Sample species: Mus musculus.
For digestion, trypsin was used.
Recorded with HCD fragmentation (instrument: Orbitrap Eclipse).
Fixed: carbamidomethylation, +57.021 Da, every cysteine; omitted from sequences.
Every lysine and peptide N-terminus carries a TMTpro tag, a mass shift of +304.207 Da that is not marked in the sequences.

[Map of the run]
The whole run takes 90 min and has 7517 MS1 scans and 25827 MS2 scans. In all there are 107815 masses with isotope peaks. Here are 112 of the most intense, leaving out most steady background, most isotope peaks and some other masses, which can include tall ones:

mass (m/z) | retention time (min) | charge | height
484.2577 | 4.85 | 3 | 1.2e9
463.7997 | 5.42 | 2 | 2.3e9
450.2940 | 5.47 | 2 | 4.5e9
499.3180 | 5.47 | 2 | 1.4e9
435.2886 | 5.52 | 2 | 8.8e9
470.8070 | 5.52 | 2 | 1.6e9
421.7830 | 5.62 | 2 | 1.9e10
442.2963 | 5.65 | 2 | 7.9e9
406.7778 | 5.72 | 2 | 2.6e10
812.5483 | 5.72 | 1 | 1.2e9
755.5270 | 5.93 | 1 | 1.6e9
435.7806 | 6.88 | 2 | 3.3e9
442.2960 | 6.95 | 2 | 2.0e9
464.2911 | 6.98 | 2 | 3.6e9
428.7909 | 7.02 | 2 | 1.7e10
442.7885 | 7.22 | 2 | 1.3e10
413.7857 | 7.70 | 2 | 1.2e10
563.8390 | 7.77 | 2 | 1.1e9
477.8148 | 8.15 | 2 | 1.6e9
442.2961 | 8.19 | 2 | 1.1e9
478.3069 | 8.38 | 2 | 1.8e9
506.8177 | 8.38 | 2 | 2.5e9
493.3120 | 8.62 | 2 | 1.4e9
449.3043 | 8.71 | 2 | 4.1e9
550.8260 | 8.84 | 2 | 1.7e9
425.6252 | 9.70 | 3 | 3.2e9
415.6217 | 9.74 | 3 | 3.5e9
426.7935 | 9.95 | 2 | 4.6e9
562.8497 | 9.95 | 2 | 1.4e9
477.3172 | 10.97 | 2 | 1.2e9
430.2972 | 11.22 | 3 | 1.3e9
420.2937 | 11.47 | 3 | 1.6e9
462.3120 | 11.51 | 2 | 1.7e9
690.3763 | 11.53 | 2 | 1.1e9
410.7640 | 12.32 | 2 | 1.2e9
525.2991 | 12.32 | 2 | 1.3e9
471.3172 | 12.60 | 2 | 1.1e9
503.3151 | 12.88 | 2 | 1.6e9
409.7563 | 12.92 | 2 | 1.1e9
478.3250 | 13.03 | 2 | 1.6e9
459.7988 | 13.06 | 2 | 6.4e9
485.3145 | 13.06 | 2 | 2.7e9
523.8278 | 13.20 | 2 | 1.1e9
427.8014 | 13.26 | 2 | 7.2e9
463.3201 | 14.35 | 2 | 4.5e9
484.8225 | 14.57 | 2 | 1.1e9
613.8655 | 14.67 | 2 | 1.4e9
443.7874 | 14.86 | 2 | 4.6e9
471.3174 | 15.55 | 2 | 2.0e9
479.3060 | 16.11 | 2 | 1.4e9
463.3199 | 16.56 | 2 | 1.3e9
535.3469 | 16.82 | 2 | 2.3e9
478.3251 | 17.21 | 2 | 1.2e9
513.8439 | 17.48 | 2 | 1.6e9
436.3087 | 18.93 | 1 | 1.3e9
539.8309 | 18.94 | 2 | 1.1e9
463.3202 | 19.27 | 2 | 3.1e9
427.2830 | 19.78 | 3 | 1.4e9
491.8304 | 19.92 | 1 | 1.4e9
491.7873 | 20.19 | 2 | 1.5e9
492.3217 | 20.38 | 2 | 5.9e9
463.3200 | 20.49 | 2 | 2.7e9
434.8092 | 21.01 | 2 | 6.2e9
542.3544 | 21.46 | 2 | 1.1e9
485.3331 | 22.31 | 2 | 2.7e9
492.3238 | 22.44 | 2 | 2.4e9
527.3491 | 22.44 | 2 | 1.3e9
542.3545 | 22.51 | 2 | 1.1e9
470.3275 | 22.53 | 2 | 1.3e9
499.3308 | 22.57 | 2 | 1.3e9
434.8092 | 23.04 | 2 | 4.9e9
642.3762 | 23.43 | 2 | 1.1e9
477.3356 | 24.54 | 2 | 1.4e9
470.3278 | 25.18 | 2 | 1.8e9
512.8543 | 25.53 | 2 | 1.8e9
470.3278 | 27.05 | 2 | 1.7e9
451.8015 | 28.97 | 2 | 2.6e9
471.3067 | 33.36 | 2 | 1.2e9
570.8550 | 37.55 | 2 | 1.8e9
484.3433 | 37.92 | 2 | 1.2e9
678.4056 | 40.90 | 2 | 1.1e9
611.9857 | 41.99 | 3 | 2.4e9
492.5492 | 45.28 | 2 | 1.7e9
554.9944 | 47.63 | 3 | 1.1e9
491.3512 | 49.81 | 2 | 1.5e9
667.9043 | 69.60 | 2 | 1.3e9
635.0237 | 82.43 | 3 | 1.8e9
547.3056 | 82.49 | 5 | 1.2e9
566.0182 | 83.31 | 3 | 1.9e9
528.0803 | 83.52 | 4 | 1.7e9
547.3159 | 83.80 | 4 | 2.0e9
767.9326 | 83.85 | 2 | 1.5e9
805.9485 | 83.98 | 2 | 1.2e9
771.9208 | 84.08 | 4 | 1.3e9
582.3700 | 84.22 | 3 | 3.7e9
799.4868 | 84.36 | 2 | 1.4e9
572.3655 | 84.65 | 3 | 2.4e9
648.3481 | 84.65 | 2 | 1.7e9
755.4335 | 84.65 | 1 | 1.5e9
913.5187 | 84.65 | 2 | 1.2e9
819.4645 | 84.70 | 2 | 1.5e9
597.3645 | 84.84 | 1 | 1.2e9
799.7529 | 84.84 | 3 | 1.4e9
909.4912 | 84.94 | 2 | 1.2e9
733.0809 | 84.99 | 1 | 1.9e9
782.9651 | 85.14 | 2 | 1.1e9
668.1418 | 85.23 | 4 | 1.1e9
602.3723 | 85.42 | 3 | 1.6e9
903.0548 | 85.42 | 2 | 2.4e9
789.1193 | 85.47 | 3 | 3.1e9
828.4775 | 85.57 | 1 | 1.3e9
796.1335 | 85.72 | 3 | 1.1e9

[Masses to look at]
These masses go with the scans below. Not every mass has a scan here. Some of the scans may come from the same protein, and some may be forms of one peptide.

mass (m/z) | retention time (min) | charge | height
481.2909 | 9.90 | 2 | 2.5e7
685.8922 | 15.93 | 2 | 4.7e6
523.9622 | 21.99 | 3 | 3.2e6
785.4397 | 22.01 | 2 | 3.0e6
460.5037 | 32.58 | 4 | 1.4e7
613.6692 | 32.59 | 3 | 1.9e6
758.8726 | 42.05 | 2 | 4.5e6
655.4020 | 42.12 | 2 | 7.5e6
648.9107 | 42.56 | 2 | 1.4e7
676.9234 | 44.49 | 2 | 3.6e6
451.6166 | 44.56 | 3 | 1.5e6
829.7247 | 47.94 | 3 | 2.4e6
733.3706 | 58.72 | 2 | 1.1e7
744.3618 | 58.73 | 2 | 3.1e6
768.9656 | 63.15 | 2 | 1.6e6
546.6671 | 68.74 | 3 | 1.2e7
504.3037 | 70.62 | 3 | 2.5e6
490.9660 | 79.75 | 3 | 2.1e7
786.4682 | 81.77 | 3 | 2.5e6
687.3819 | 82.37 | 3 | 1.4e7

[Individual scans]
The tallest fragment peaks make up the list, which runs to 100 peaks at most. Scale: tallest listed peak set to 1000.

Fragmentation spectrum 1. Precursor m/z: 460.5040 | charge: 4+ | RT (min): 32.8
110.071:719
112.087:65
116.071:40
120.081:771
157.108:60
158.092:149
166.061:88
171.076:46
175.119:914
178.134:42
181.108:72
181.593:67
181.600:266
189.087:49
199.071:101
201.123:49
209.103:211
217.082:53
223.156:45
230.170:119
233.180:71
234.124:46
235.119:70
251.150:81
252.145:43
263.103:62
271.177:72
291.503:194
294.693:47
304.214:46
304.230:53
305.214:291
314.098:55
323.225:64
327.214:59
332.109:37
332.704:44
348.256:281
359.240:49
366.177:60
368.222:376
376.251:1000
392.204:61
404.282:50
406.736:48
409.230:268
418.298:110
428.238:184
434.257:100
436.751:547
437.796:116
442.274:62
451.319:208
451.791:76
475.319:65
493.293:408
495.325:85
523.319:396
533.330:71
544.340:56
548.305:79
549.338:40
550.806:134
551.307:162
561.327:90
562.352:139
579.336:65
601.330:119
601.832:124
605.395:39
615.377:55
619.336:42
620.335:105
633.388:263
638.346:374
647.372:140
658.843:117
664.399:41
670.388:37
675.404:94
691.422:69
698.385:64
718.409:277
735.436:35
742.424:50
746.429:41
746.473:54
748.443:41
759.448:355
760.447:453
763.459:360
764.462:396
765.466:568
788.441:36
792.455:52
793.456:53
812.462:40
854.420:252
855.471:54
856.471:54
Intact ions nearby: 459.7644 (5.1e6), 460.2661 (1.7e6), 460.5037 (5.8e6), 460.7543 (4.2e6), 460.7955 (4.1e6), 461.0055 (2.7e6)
Marked peaks:
175.12 → y1 +R
409.23 → y3 +PH
664.40 → y5 +VR
332.70 → y5(2+)
735.44 → y6 +A
368.22 → y6(2+)
436.75 → y7(2+) +H
291.50 → y7(3+)
493.29 → y8(2+) +I
550.81 → y9(2+) +D
601.33 → y10(2+) +T
658.84 → y11(2+) +D
376.25 → b1 +A
523.32 → b2 +F
638.35 → b3 +D
854.42 → b5 +TD
157.11 → y1-H2O
158.09 → y1-NH3
392.20 → y3-NH3
548.31 → y4-NH3
647.37 → y5-NH3
718.41 → y6-NH3
855.47 → y7-NH3
428.24 → y7-NH3(2+)
620.34 → b3-H2O
348.26 → a1
495.33 → a2
181.11 → int. HA-CO
189.09 → int. DT-CO
199.07 → int. DT-H2O
209.10 → int. HA
217.08 → int. DT
223.16 → int. IH-CO
235.12 → int. PH
251.15 → int. IH
263.10 → int. FD
314.10 → int. DTD-H2O
327.21 → int. AVR
332.11 → int. DTD
366.18 → int. DIH
110.07 → imm(H)
112.09 → imm(R-NH3)
120.08 → imm(F)
305.21 → intact tag
551.31 → y9(2+)+i
601.83 → y10(2+)+i
856.47 → y7-NH3+i
What it could be:
1) AFDTDIHAVRPHR (confidence 0.99)
Protein: Histidine ammonia-lyase (Hal, P35492)

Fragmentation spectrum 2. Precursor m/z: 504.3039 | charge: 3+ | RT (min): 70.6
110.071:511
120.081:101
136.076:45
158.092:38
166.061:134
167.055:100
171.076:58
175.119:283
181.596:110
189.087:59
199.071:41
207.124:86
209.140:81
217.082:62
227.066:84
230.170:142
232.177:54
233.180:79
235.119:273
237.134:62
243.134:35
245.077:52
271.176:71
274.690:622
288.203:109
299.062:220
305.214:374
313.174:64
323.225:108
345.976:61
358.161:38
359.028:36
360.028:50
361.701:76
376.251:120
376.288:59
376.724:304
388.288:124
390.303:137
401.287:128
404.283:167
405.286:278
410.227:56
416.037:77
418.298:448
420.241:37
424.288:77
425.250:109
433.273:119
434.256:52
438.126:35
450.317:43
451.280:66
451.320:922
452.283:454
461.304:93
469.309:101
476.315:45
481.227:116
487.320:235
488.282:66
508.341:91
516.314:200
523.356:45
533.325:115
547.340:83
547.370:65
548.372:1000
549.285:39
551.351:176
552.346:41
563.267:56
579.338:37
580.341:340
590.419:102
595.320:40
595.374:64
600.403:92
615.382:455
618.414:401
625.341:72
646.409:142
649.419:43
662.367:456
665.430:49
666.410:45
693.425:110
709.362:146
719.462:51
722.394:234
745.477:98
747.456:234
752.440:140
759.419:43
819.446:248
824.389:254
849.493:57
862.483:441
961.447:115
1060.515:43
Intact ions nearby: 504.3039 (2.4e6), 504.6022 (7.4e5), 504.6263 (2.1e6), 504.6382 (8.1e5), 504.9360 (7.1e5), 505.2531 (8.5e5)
Marked peaks:
451.32 → y1 +K
548.37 → y2 +P
274.69 → y2(2+)
649.42 → y3 +T
418.30 → b1 +L
618.41 → b3 +SL
747.46 → b4 +E
862.48 → b5 +D
487.32 → b2-H2O
600.40 → b3-H2O
390.30 → a1
590.42 → a3
719.46 → a4
358.16 → int. LED
305.21 → intact tag
What it could be:
1) LSLEDTPK (confidence 0.98)
Protein: Apolipoprotein B-100 (Apob, E9Q414)

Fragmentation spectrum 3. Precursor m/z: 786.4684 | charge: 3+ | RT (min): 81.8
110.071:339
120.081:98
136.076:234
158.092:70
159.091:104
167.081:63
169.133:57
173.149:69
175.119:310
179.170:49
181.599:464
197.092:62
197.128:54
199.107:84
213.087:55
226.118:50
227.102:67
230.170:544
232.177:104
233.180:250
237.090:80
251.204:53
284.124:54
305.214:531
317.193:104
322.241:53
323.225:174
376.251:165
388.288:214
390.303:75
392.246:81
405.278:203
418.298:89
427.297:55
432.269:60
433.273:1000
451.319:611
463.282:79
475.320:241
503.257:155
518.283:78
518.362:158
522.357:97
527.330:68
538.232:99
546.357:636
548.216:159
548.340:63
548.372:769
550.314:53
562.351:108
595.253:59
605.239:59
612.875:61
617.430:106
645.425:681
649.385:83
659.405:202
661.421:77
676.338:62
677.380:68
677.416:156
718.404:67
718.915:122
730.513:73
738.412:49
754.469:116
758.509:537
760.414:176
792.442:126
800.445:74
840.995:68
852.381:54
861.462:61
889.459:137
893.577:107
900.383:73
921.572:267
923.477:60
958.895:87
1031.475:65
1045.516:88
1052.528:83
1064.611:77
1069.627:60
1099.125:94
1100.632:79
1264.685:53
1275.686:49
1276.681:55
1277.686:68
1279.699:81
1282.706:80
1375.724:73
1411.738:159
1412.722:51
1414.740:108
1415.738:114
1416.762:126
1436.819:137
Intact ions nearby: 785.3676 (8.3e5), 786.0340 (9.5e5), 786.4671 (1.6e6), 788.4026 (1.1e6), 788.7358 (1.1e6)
Marked peaks:
451.32 → y1 +K
548.37 → y2 +P
677.42 → y3 +E
792.44 → y4 +D
612.88 → y5(2+) +K
1436.82 → y7 +PD
718.92 → y7(2+)
800.45 → y8(2+) +Y
433.27 → b1 +Q
546.36 → b2 +I
645.43 → b3 +V
758.51 → b4 +L
921.57 → b5 +Y
841.00 → b9(2+)
659.41 → y3-H2O
405.28 → a1
518.36 → a2
617.43 → a3
730.51 → a4
893.58 → a5
199.11 → int. EP-CO
213.09 → int. PD
227.10 → int. EP
548.34 → int. DK
677.38 → int. KDE
760.41 → int. PDKD
889.46 → int. PDKDE
136.08 → imm(Y)
305.21 → intact tag
What it could be:
1) QIVLYPDKDEPK (confidence 0.99)
Protein: Apolipoprotein B-100 (Apob, E9Q414)

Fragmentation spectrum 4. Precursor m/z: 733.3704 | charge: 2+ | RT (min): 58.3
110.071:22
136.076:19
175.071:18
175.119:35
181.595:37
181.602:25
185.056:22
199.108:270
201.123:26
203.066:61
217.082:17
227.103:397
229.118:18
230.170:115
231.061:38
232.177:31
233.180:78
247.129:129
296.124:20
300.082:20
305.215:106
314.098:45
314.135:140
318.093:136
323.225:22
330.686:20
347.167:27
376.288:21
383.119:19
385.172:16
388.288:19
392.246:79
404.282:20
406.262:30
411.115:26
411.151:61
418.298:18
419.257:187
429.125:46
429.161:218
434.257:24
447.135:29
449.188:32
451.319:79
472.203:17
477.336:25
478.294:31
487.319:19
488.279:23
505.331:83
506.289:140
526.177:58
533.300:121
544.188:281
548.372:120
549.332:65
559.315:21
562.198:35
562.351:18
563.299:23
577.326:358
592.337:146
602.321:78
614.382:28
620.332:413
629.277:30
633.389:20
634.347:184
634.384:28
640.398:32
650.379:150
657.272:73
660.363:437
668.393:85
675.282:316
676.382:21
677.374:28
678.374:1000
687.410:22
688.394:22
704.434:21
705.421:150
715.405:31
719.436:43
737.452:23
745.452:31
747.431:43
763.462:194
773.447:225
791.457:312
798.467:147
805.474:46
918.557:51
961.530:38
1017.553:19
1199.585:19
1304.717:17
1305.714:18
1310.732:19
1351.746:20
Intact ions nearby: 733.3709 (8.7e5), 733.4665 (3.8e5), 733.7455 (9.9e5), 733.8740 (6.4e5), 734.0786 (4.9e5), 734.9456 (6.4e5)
Marked peaks:
247.13 → y2 +DL
449.19 → y4 +SD
675.28 → y6 +PE
419.26 → b1 +N
506.29 → b2 +S
577.33 → b3 +A
678.37 → b4 +T
791.46 → b5 +I
1017.55 → b7 +PE
229.12 → y2-H2O
657.27 → y6-H2O
488.28 → b2-H2O
559.32 → b3-H2O
660.36 → b4-H2O
773.45 → b5-H2O
478.29 → a2
549.33 → a3
650.38 → a4
763.46 → a5
296.12 → int. PES-H2O
300.08 → int. SDD-H2O
314.14 → int. PES
318.09 → int. SDD
429.16 → int. PESD
447.14 → int. ESDD
544.19 → int. PESDD
305.22 → intact tag
What it could be:
1) NSATIPESDDL (confidence 0.99)
Protein: Histidine ammonia-lyase (Hal, P35492)
Likely interfering peptide: TVGATALPK (2+), giving y1 451.32, b2 505.33, y2 548.37, b3 562.35, b4 633.39, b6 805.47, b7 918.56

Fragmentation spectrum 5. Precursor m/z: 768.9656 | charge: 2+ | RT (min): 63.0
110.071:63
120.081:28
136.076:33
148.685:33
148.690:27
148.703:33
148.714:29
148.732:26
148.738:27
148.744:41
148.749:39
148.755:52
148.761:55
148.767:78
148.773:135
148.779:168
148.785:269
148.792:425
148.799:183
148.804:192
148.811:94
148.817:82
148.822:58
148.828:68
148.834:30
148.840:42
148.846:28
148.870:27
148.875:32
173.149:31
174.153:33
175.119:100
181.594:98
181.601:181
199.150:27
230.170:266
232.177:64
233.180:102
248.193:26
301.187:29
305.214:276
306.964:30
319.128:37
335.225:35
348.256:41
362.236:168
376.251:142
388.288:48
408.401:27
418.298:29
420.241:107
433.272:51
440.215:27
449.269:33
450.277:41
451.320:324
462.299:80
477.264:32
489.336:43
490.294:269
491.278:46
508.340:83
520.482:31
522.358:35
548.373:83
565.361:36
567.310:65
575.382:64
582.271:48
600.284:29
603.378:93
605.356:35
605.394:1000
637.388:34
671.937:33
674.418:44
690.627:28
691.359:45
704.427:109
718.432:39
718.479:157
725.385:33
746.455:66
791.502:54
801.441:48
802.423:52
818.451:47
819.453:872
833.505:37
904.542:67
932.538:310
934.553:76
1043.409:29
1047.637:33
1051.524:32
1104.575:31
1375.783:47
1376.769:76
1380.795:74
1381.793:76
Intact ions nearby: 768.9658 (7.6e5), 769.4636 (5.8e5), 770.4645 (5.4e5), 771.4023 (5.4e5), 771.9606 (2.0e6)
Marked peaks:
451.32 → y1 +K
508.34 → y2 +G
605.39 → y3 +P
718.48 → y4 +I
833.51 → y5 +D
934.55 → y6 +T
1047.64 → y7 +L
362.24 → b1 +G
490.29 → b2 +Q
603.38 → b3 +L
704.43 → b4 +T
819.45 → b5 +D
932.54 → b6 +I
801.44 → b5-H2O
802.42 → b5-NH3
462.30 → a2
575.38 → a3
904.54 → a6
305.21 → intact tag
What it could be:
1) GQLTDIPGK (confidence 0.99)
Protein: Lysophospholipid acyltransferase 5 (Lpcat3, Q91V01)

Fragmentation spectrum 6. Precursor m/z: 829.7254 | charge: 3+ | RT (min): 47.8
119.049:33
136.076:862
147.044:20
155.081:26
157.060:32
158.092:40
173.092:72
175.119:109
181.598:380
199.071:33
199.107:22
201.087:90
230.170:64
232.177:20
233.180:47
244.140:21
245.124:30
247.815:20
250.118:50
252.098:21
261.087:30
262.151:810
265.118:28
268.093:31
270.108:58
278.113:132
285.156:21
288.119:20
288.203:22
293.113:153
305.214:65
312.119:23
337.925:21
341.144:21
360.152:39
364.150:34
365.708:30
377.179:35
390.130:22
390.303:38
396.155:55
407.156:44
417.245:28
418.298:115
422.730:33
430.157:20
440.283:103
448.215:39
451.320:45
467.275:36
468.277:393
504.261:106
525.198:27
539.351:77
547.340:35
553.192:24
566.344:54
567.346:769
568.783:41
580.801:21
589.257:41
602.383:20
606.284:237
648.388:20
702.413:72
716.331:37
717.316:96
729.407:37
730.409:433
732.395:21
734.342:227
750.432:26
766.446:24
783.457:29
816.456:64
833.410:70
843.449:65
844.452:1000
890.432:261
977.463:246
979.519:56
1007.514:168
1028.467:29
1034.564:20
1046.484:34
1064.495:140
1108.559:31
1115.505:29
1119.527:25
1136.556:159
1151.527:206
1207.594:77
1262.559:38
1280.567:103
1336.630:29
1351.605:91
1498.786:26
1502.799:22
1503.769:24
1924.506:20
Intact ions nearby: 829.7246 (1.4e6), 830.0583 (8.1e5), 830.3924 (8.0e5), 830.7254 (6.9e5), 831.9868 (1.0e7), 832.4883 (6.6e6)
Marked peaks:
175.12 → y1 +R
262.15 → y2 +S
377.18 → y3 +D
448.22 → y4 +A
606.28 → y6 +GT
734.34 → y7 +Q
833.41 → y8 +V
890.43 → y9 +G
977.46 → y10 +S
1064.50 → y11 +S
1151.53 → y12 +S
1280.57 → y13 +E
1351.61 → y14 +A
468.28 → b1 +Y
567.35 → b2 +V
730.41 → b3 +Y
844.45 → b4 +N
1007.51 → b5 +Y
1136.56 → b6 +E
1207.59 → b7 +A
1336.63 → b8 +E
158.09 → y1-NH3
244.14 → y2-H2O
245.12 → y2-NH3
360.15 → y3-NH3
589.26 → y6-NH3
716.33 → y7-H2O
717.32 → y7-NH3
1046.48 → y11-H2O
1262.56 → y13-H2O
1119.53 → b6-NH3
440.28 → a1
539.35 → a2
702.41 → a3
816.46 → a4
979.52 → a5
1108.56 → a6
155.08 → int. TA-H2O
173.09 → int. TA
201.09 → int. EA
250.12 → int. YN-CO
265.12 → int. YE-CO
270.11 → int. AES-H2O
278.11 → int. YN
285.16 → int. GVQ
288.12 → int. AES
293.11 → int. YE
364.15 → int. YEA
407.16 → int. NYE
136.08 → imm(Y)
305.21 → intact tag
What it could be:
1) YVYNYEAESSSGVQGTADSR (confidence 0.99)
Protein: Apolipoprotein B-100 (Apob, E9Q414)

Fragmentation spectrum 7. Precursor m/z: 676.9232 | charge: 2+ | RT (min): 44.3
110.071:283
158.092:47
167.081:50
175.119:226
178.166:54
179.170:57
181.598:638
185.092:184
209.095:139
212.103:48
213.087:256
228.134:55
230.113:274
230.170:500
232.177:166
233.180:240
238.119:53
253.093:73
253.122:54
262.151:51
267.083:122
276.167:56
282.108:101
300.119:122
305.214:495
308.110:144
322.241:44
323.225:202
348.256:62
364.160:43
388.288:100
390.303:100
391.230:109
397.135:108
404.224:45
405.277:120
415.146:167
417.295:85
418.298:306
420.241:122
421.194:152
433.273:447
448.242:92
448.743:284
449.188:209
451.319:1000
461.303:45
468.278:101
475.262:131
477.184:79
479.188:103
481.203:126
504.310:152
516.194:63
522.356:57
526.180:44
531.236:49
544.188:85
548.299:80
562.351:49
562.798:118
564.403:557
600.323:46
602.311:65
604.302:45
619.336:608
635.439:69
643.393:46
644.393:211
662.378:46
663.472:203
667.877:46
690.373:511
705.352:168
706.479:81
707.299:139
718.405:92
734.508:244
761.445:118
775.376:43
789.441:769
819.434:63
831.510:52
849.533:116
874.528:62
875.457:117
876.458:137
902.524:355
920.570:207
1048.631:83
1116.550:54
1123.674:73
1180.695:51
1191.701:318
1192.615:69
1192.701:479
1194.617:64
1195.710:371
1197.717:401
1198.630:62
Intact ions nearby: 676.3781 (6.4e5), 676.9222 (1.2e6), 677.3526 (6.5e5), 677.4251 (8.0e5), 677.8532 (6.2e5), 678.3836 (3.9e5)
Marked peaks:
451.32 → y1 +K
564.40 → y2 +L
663.47 → y3 +V
734.51 → y4 +A
849.53 → y5 +D
920.57 → y6 +A
433.27 → b1 +Q
504.31 → b2 +A
619.34 → b3 +D
690.37 → b4 +A
789.44 → b5 +V
902.52 → b6 +L
602.31 → b3-NH3
405.28 → a1
662.38 → a4
761.45 → a5
874.53 → a6
305.21 → intact tag
What it could be:
1) QADAVLK (confidence 0.99)
Protein: Apolipoprotein B-100 (Apob, E9Q414)

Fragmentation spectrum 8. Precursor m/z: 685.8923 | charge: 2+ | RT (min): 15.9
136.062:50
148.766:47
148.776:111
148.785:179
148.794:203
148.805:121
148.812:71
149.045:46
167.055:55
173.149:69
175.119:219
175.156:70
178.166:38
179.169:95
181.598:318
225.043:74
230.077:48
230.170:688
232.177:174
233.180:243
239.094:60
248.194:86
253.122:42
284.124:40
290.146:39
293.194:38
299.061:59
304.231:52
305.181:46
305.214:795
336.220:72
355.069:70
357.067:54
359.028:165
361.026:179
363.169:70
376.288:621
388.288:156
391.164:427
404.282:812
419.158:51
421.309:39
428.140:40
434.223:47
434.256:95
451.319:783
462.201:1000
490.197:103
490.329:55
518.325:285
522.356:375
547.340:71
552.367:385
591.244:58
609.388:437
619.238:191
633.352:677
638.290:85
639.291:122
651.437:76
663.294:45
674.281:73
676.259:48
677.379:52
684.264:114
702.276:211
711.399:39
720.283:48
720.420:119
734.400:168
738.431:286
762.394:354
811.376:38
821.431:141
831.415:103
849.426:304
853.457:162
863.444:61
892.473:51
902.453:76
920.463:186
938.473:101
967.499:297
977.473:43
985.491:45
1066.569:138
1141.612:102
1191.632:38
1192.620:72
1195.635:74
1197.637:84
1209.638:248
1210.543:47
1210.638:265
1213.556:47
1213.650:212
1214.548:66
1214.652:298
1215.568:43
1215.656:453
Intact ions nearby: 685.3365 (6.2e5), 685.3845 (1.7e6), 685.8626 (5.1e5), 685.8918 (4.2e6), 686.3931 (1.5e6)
Marked peaks:
451.32 → y1 +K
522.36 → y2 +A
609.39 → y3 +S
738.43 → y4 +E
853.46 → y5 +D
967.50 → y6 +N
404.28 → b1 +V
518.33 → b2 +N
633.35 → b3 +D
762.39 → b4 +E
849.43 → b5 +S
920.46 → b6 +A
720.42 → y4-H2O
831.42 → b5-H2O
902.45 → b6-H2O
376.29 → a1
490.33 → a2
734.40 → a4
821.43 → a5
892.47 → a6
677.38 → precursor-NH3(2+)
305.21 → intact tag
What it could be:
1) VNDESAK (confidence 0.99)
Protein: Apolipoprotein B-100 (Apob, E9Q414)

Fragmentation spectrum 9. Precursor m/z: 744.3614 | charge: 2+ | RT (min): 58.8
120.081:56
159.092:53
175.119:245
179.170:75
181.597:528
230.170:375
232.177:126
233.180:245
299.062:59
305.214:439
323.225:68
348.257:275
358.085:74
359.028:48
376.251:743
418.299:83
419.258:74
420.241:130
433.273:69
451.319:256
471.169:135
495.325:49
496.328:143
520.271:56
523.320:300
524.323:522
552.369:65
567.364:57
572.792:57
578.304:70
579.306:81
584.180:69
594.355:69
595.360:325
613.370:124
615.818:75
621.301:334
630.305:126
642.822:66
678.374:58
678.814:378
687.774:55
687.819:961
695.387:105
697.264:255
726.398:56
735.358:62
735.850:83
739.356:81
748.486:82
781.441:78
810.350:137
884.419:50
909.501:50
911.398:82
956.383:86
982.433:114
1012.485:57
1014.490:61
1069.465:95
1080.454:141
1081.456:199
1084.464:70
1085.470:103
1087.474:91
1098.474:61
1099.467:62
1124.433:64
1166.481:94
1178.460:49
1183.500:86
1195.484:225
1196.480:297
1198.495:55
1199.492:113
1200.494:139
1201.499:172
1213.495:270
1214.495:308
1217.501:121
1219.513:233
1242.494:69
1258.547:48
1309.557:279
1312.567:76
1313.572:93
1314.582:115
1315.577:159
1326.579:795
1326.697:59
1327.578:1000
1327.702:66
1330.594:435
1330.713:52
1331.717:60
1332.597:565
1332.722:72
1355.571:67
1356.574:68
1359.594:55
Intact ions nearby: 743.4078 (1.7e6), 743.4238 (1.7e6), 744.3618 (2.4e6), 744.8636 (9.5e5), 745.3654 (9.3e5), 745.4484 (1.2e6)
Marked peaks:
471.17 → y4
697.26 → y6 +PE
810.35 → y7 +I
911.40 → y8 +T
982.43 → y9 +A
1069.47 → y10 +S
419.26 → b1 +N
678.37 → b4 +SAT
735.36 → precursor-H2O(2+)
735.85 → precursor-NH3(2+)
305.21 → intact tag
What it could be:
1) NSATIPESDDL and a sodium ion in place of a proton (+21.982 Da), position not fixed by the fragments (confidence 0.40)
Protein: Histidine ammonia-lyase (Hal, P35492), if the peptide is right

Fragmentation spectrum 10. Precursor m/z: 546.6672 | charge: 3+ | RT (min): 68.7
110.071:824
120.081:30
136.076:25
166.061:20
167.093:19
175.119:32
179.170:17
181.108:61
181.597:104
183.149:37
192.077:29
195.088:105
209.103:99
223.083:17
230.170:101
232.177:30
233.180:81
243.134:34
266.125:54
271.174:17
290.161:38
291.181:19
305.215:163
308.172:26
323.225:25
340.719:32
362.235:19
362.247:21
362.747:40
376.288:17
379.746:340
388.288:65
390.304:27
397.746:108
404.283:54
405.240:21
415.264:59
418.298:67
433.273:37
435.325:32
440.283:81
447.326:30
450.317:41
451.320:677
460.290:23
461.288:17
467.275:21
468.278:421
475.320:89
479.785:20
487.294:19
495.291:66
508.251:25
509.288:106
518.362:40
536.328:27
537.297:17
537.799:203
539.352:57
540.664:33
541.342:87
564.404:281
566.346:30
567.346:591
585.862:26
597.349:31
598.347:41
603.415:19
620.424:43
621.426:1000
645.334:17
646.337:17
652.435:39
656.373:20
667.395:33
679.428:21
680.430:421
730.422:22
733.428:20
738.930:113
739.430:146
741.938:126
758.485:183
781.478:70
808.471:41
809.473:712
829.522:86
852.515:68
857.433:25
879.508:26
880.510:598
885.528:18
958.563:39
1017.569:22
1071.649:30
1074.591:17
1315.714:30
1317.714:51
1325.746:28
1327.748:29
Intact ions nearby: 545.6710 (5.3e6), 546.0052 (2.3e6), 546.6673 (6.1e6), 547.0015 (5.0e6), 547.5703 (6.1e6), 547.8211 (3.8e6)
Marked peaks:
451.32 → y1 +K
564.40 → y2 +L
621.43 → y3 +G
758.49 → y4 +H
379.75 → y4(2+)
829.52 → y5 +A
415.26 → y5(2+)
958.56 → y6 +E
479.79 → y6(2+)
1071.65 → y7 +L
536.33 → y7(2+)
585.86 → y8(2+) +V
468.28 → b1 +Y
567.35 → b2 +V
680.43 → b3 +L
809.47 → b4 +E
880.51 → b5 +A
1017.57 → b6 +H
509.29 → b6(2+)
1074.59 → b7 +G
537.80 → b7(2+)
603.42 → y3-H2O
440.28 → a1
539.35 → a2
652.44 → a3
781.48 → a4
852.52 → a5
540.66 → precursor-H2O(3+)
167.09 → int. HG-CO
181.11 → int. AH-CO
195.09 → int. HG
209.10 → int. AH
243.13 → int. LE
266.13 → int. AHG
308.17 → int. HGL
110.07 → imm(H)
136.08 → imm(Y)
305.22 → intact tag
What it could be:
1) YVLEAHGLK (confidence 0.99)
Protein: Histidine ammonia-lyase (Hal, P35492)

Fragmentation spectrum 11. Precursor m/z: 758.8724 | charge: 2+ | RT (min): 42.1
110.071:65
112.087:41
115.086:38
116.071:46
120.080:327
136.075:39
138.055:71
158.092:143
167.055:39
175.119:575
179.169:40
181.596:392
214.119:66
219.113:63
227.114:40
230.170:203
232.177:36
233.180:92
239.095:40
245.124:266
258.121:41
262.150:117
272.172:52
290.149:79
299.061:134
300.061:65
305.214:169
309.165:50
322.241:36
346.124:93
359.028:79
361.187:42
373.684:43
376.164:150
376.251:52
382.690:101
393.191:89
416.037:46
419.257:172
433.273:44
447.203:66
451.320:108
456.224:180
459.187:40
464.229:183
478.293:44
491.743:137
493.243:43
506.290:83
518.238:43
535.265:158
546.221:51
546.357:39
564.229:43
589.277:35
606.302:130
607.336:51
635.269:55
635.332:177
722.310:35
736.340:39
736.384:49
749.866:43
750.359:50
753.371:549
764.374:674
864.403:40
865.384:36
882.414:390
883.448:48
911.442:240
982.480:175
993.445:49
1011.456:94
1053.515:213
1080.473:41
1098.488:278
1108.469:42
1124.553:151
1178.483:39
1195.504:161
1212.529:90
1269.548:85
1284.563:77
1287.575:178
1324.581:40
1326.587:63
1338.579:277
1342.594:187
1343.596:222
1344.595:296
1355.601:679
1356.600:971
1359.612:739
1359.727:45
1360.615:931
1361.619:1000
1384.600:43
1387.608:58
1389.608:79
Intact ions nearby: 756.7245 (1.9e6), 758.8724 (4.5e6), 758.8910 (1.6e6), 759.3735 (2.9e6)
Marked peaks:
175.12 → y1 +R
262.15 → y2 +S
393.19 → y3 +M
464.23 → y4 +A
535.27 → y5 +A
606.30 → y6 +A
753.37 → y7 +F
882.41 → y8 +E
1011.46 → y9 +E
1098.49 → y10 +S
419.26 → b1 +N
506.29 → b2 +S
635.33 → b3 +E
764.37 → b4 +E
911.44 → b5 +F
982.48 → b6 +A
1053.52 → b7 +A
1124.55 → b8 +A
158.09 → y1-NH3
245.12 → y2-NH3
376.16 → y3-NH3
447.20 → y4-NH3
518.24 → y5-NH3
589.28 → y6-NH3
736.34 → y7-NH3
864.40 → y8-H2O
865.38 → y8-NH3
993.45 → y9-H2O
1080.47 → y10-H2O
478.29 → a2
607.34 → a3
736.38 → a4
883.45 → a5
749.87 → precursor-H2O(2+)
750.36 → precursor-NH3(2+)
214.12 → int. AAA
290.15 → int. FAA
346.12 → int. SEE
361.19 → int. FAAA
112.09 → imm(R-NH3)
120.08 → imm(F)
305.21 → intact tag
What it could be:
1) NSEEFAAAMSR (confidence 0.99)
Protein: Apolipoprotein B-100 (Apob, E9Q414)

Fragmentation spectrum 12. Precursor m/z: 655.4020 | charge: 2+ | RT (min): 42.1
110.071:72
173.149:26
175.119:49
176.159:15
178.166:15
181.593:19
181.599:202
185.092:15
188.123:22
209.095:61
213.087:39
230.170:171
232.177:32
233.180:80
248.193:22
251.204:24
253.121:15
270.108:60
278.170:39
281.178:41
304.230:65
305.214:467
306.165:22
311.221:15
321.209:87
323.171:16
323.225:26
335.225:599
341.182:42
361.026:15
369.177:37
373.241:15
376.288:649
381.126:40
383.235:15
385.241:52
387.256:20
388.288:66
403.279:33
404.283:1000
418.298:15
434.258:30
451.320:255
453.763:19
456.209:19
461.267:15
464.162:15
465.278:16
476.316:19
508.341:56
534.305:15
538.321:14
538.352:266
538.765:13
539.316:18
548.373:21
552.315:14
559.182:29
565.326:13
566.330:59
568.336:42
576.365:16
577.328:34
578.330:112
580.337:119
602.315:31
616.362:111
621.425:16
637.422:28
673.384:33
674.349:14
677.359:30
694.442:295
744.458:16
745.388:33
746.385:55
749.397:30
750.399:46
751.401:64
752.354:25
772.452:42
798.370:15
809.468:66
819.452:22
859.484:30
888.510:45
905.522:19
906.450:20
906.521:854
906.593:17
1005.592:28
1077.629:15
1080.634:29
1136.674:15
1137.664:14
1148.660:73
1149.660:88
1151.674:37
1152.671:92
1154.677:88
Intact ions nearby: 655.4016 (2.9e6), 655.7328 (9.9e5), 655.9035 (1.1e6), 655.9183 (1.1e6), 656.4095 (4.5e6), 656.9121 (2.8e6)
Marked peaks:
451.32 → y1 +K
538.35 → y2 +S
637.42 → y3 +V
694.44 → y4 +G
809.47 → y5 +D
906.52 → y6 +P
453.76 → y6(2+)
404.28 → b1 +V
616.36 → b3 +PD
673.38 → b4 +G
772.45 → b5 +V
859.48 → b6 +S
888.51 → y6-H2O
376.29 → a1
744.46 → a5
185.09 → int. PD-CO
213.09 → int. PD
270.11 → int. PDG
369.18 → int. PDGV
456.21 → int. PDGVS
305.21 → intact tag
What it could be:
1) VPDGVSK (confidence 0.99)
Protein: Apolipoprotein B-100 (Apob, E9Q414)

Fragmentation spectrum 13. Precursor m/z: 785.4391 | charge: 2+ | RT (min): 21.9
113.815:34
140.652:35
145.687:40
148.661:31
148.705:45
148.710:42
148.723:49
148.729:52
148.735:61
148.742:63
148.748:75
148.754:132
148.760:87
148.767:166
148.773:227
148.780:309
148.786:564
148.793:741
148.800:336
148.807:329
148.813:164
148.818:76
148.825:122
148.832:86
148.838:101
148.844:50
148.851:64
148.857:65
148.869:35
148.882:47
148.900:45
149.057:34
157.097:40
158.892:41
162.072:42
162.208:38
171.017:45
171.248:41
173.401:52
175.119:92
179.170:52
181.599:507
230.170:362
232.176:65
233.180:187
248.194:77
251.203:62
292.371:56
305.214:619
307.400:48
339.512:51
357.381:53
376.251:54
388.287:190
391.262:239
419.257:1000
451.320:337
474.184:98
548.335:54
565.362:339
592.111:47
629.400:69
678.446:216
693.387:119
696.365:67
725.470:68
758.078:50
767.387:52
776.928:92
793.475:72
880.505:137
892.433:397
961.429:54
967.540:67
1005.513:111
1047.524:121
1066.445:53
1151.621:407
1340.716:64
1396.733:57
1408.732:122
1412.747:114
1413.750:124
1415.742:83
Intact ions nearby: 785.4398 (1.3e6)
Marked peaks:
451.32 → y1 +K
565.36 → y2 +N
678.45 → y3 +I
793.48 → y4 +D
880.51 → y5 +S
967.54 → y6 +S
1151.62 → y8 +PS
419.26 → b1 +N
892.43 → b6
1005.51 → b7 +I
548.34 → y2-NH3
391.26 → a1
776.93 → precursor-NH3(2+)
474.18 → int. PSSSD
305.21 → intact tag
What it could be:
1) NPSSSDINK (confidence 0.99)
Protein: Apolipoprotein B-100 (Apob, E9Q414)

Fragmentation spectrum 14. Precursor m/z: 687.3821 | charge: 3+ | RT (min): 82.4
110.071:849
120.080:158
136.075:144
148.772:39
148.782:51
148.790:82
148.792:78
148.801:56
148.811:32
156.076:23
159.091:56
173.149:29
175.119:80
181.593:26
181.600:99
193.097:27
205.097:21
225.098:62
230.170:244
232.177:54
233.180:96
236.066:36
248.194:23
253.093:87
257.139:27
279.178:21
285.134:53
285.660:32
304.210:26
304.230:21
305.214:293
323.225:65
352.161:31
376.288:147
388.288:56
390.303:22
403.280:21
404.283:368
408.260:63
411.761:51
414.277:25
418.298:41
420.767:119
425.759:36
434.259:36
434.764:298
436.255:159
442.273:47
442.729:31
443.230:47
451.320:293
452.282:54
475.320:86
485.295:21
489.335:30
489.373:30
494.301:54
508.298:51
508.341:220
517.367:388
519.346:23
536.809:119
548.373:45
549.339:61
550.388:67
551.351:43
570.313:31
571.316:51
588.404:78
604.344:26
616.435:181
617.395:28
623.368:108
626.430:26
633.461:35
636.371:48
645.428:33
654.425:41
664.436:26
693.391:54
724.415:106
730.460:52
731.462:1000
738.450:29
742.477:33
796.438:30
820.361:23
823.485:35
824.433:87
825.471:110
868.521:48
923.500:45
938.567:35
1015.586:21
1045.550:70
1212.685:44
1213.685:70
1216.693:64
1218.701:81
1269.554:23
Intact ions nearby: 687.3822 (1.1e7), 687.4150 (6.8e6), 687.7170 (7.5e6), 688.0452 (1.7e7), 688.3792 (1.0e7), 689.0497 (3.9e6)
Marked peaks:
451.32 → y1 +K
508.34 → y2 +G
623.37 → y3 +D
724.42 → y4 +T
825.47 → y5 +T
1045.55 → y7 +GY
404.28 → b1 +V
517.37 → b2 +L
616.44 → b3 +V
731.46 → b4 +D
868.52 → b5 +H
434.76 → b5(2+)
1015.59 → b6 +F
508.30 → b6(2+)
536.81 → b7(2+) +G
425.76 → b5-H2O(2+)
376.29 → a1
489.37 → a2
205.10 → int. FG
225.10 → int. DH-CO
253.09 → int. DH
257.14 → int. HF-CO
285.13 → int. HF
352.16 → int. VDH
110.07 → imm(H)
120.08 → imm(F)
136.08 → imm(Y)
305.21 → intact tag
What it could be:
1) VLVDHFGYTTDGK (confidence 0.99)
Protein: Apolipoprotein B-100 (Apob, E9Q414)

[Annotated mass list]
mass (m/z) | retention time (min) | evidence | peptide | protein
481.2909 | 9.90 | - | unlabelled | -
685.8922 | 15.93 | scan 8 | VNDESAK | Apob
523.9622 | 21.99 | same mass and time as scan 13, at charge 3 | NPSSSDINK | Apob
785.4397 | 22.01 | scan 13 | NPSSSDINK | Apob
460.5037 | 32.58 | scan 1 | AFDTDIHAVRPHR | Hal
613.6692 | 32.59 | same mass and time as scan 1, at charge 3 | AFDTDIHAVRPHR | Hal
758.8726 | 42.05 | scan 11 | NSEEFAAAMSR | Apob
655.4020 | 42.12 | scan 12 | VPDGVSK | Apob
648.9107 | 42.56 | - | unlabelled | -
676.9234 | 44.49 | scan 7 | QADAVLK | Apob
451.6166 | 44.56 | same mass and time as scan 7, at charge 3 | QADAVLK | Apob
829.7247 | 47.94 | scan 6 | YVYNYEAESSSGVQGTADSR | Apob
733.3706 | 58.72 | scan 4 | NSATIPESDDL | Hal
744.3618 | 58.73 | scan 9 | NSATIPESDDL, carrying a sodium ion in place of a proton (+21.982 Da) at an undetermined site (only a guess) | Hal, if the peptide is right
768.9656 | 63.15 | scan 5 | GQLTDIPGK | Lpcat3
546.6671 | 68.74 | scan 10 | YVLEAHGLK | Hal
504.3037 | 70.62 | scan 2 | LSLEDTPK | Apob
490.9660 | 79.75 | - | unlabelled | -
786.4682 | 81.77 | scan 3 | QIVLYPDKDEPK | Apob
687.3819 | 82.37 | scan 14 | VLVDHFGYTTDGK | Apob

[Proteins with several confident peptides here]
- Scans 1, 4 and 10: 3 peptides of Histidine ammonia-lyase (Hal, P35492). These scans cover residues 285-293, 347-359 and 647-657 of its 657 residues. Scan 9 may belong here too.
- Scans 2, 3, 6, 7, 8, 11, 12, 13 and 14: 9 peptides of Apolipoprotein B-100 (Apob, E9Q414). These scans cover residues 52-71, 118-128, 140-151, 286-293, 321-327, 568-576, 726-745 and 1079-1085 of its 4505 residues.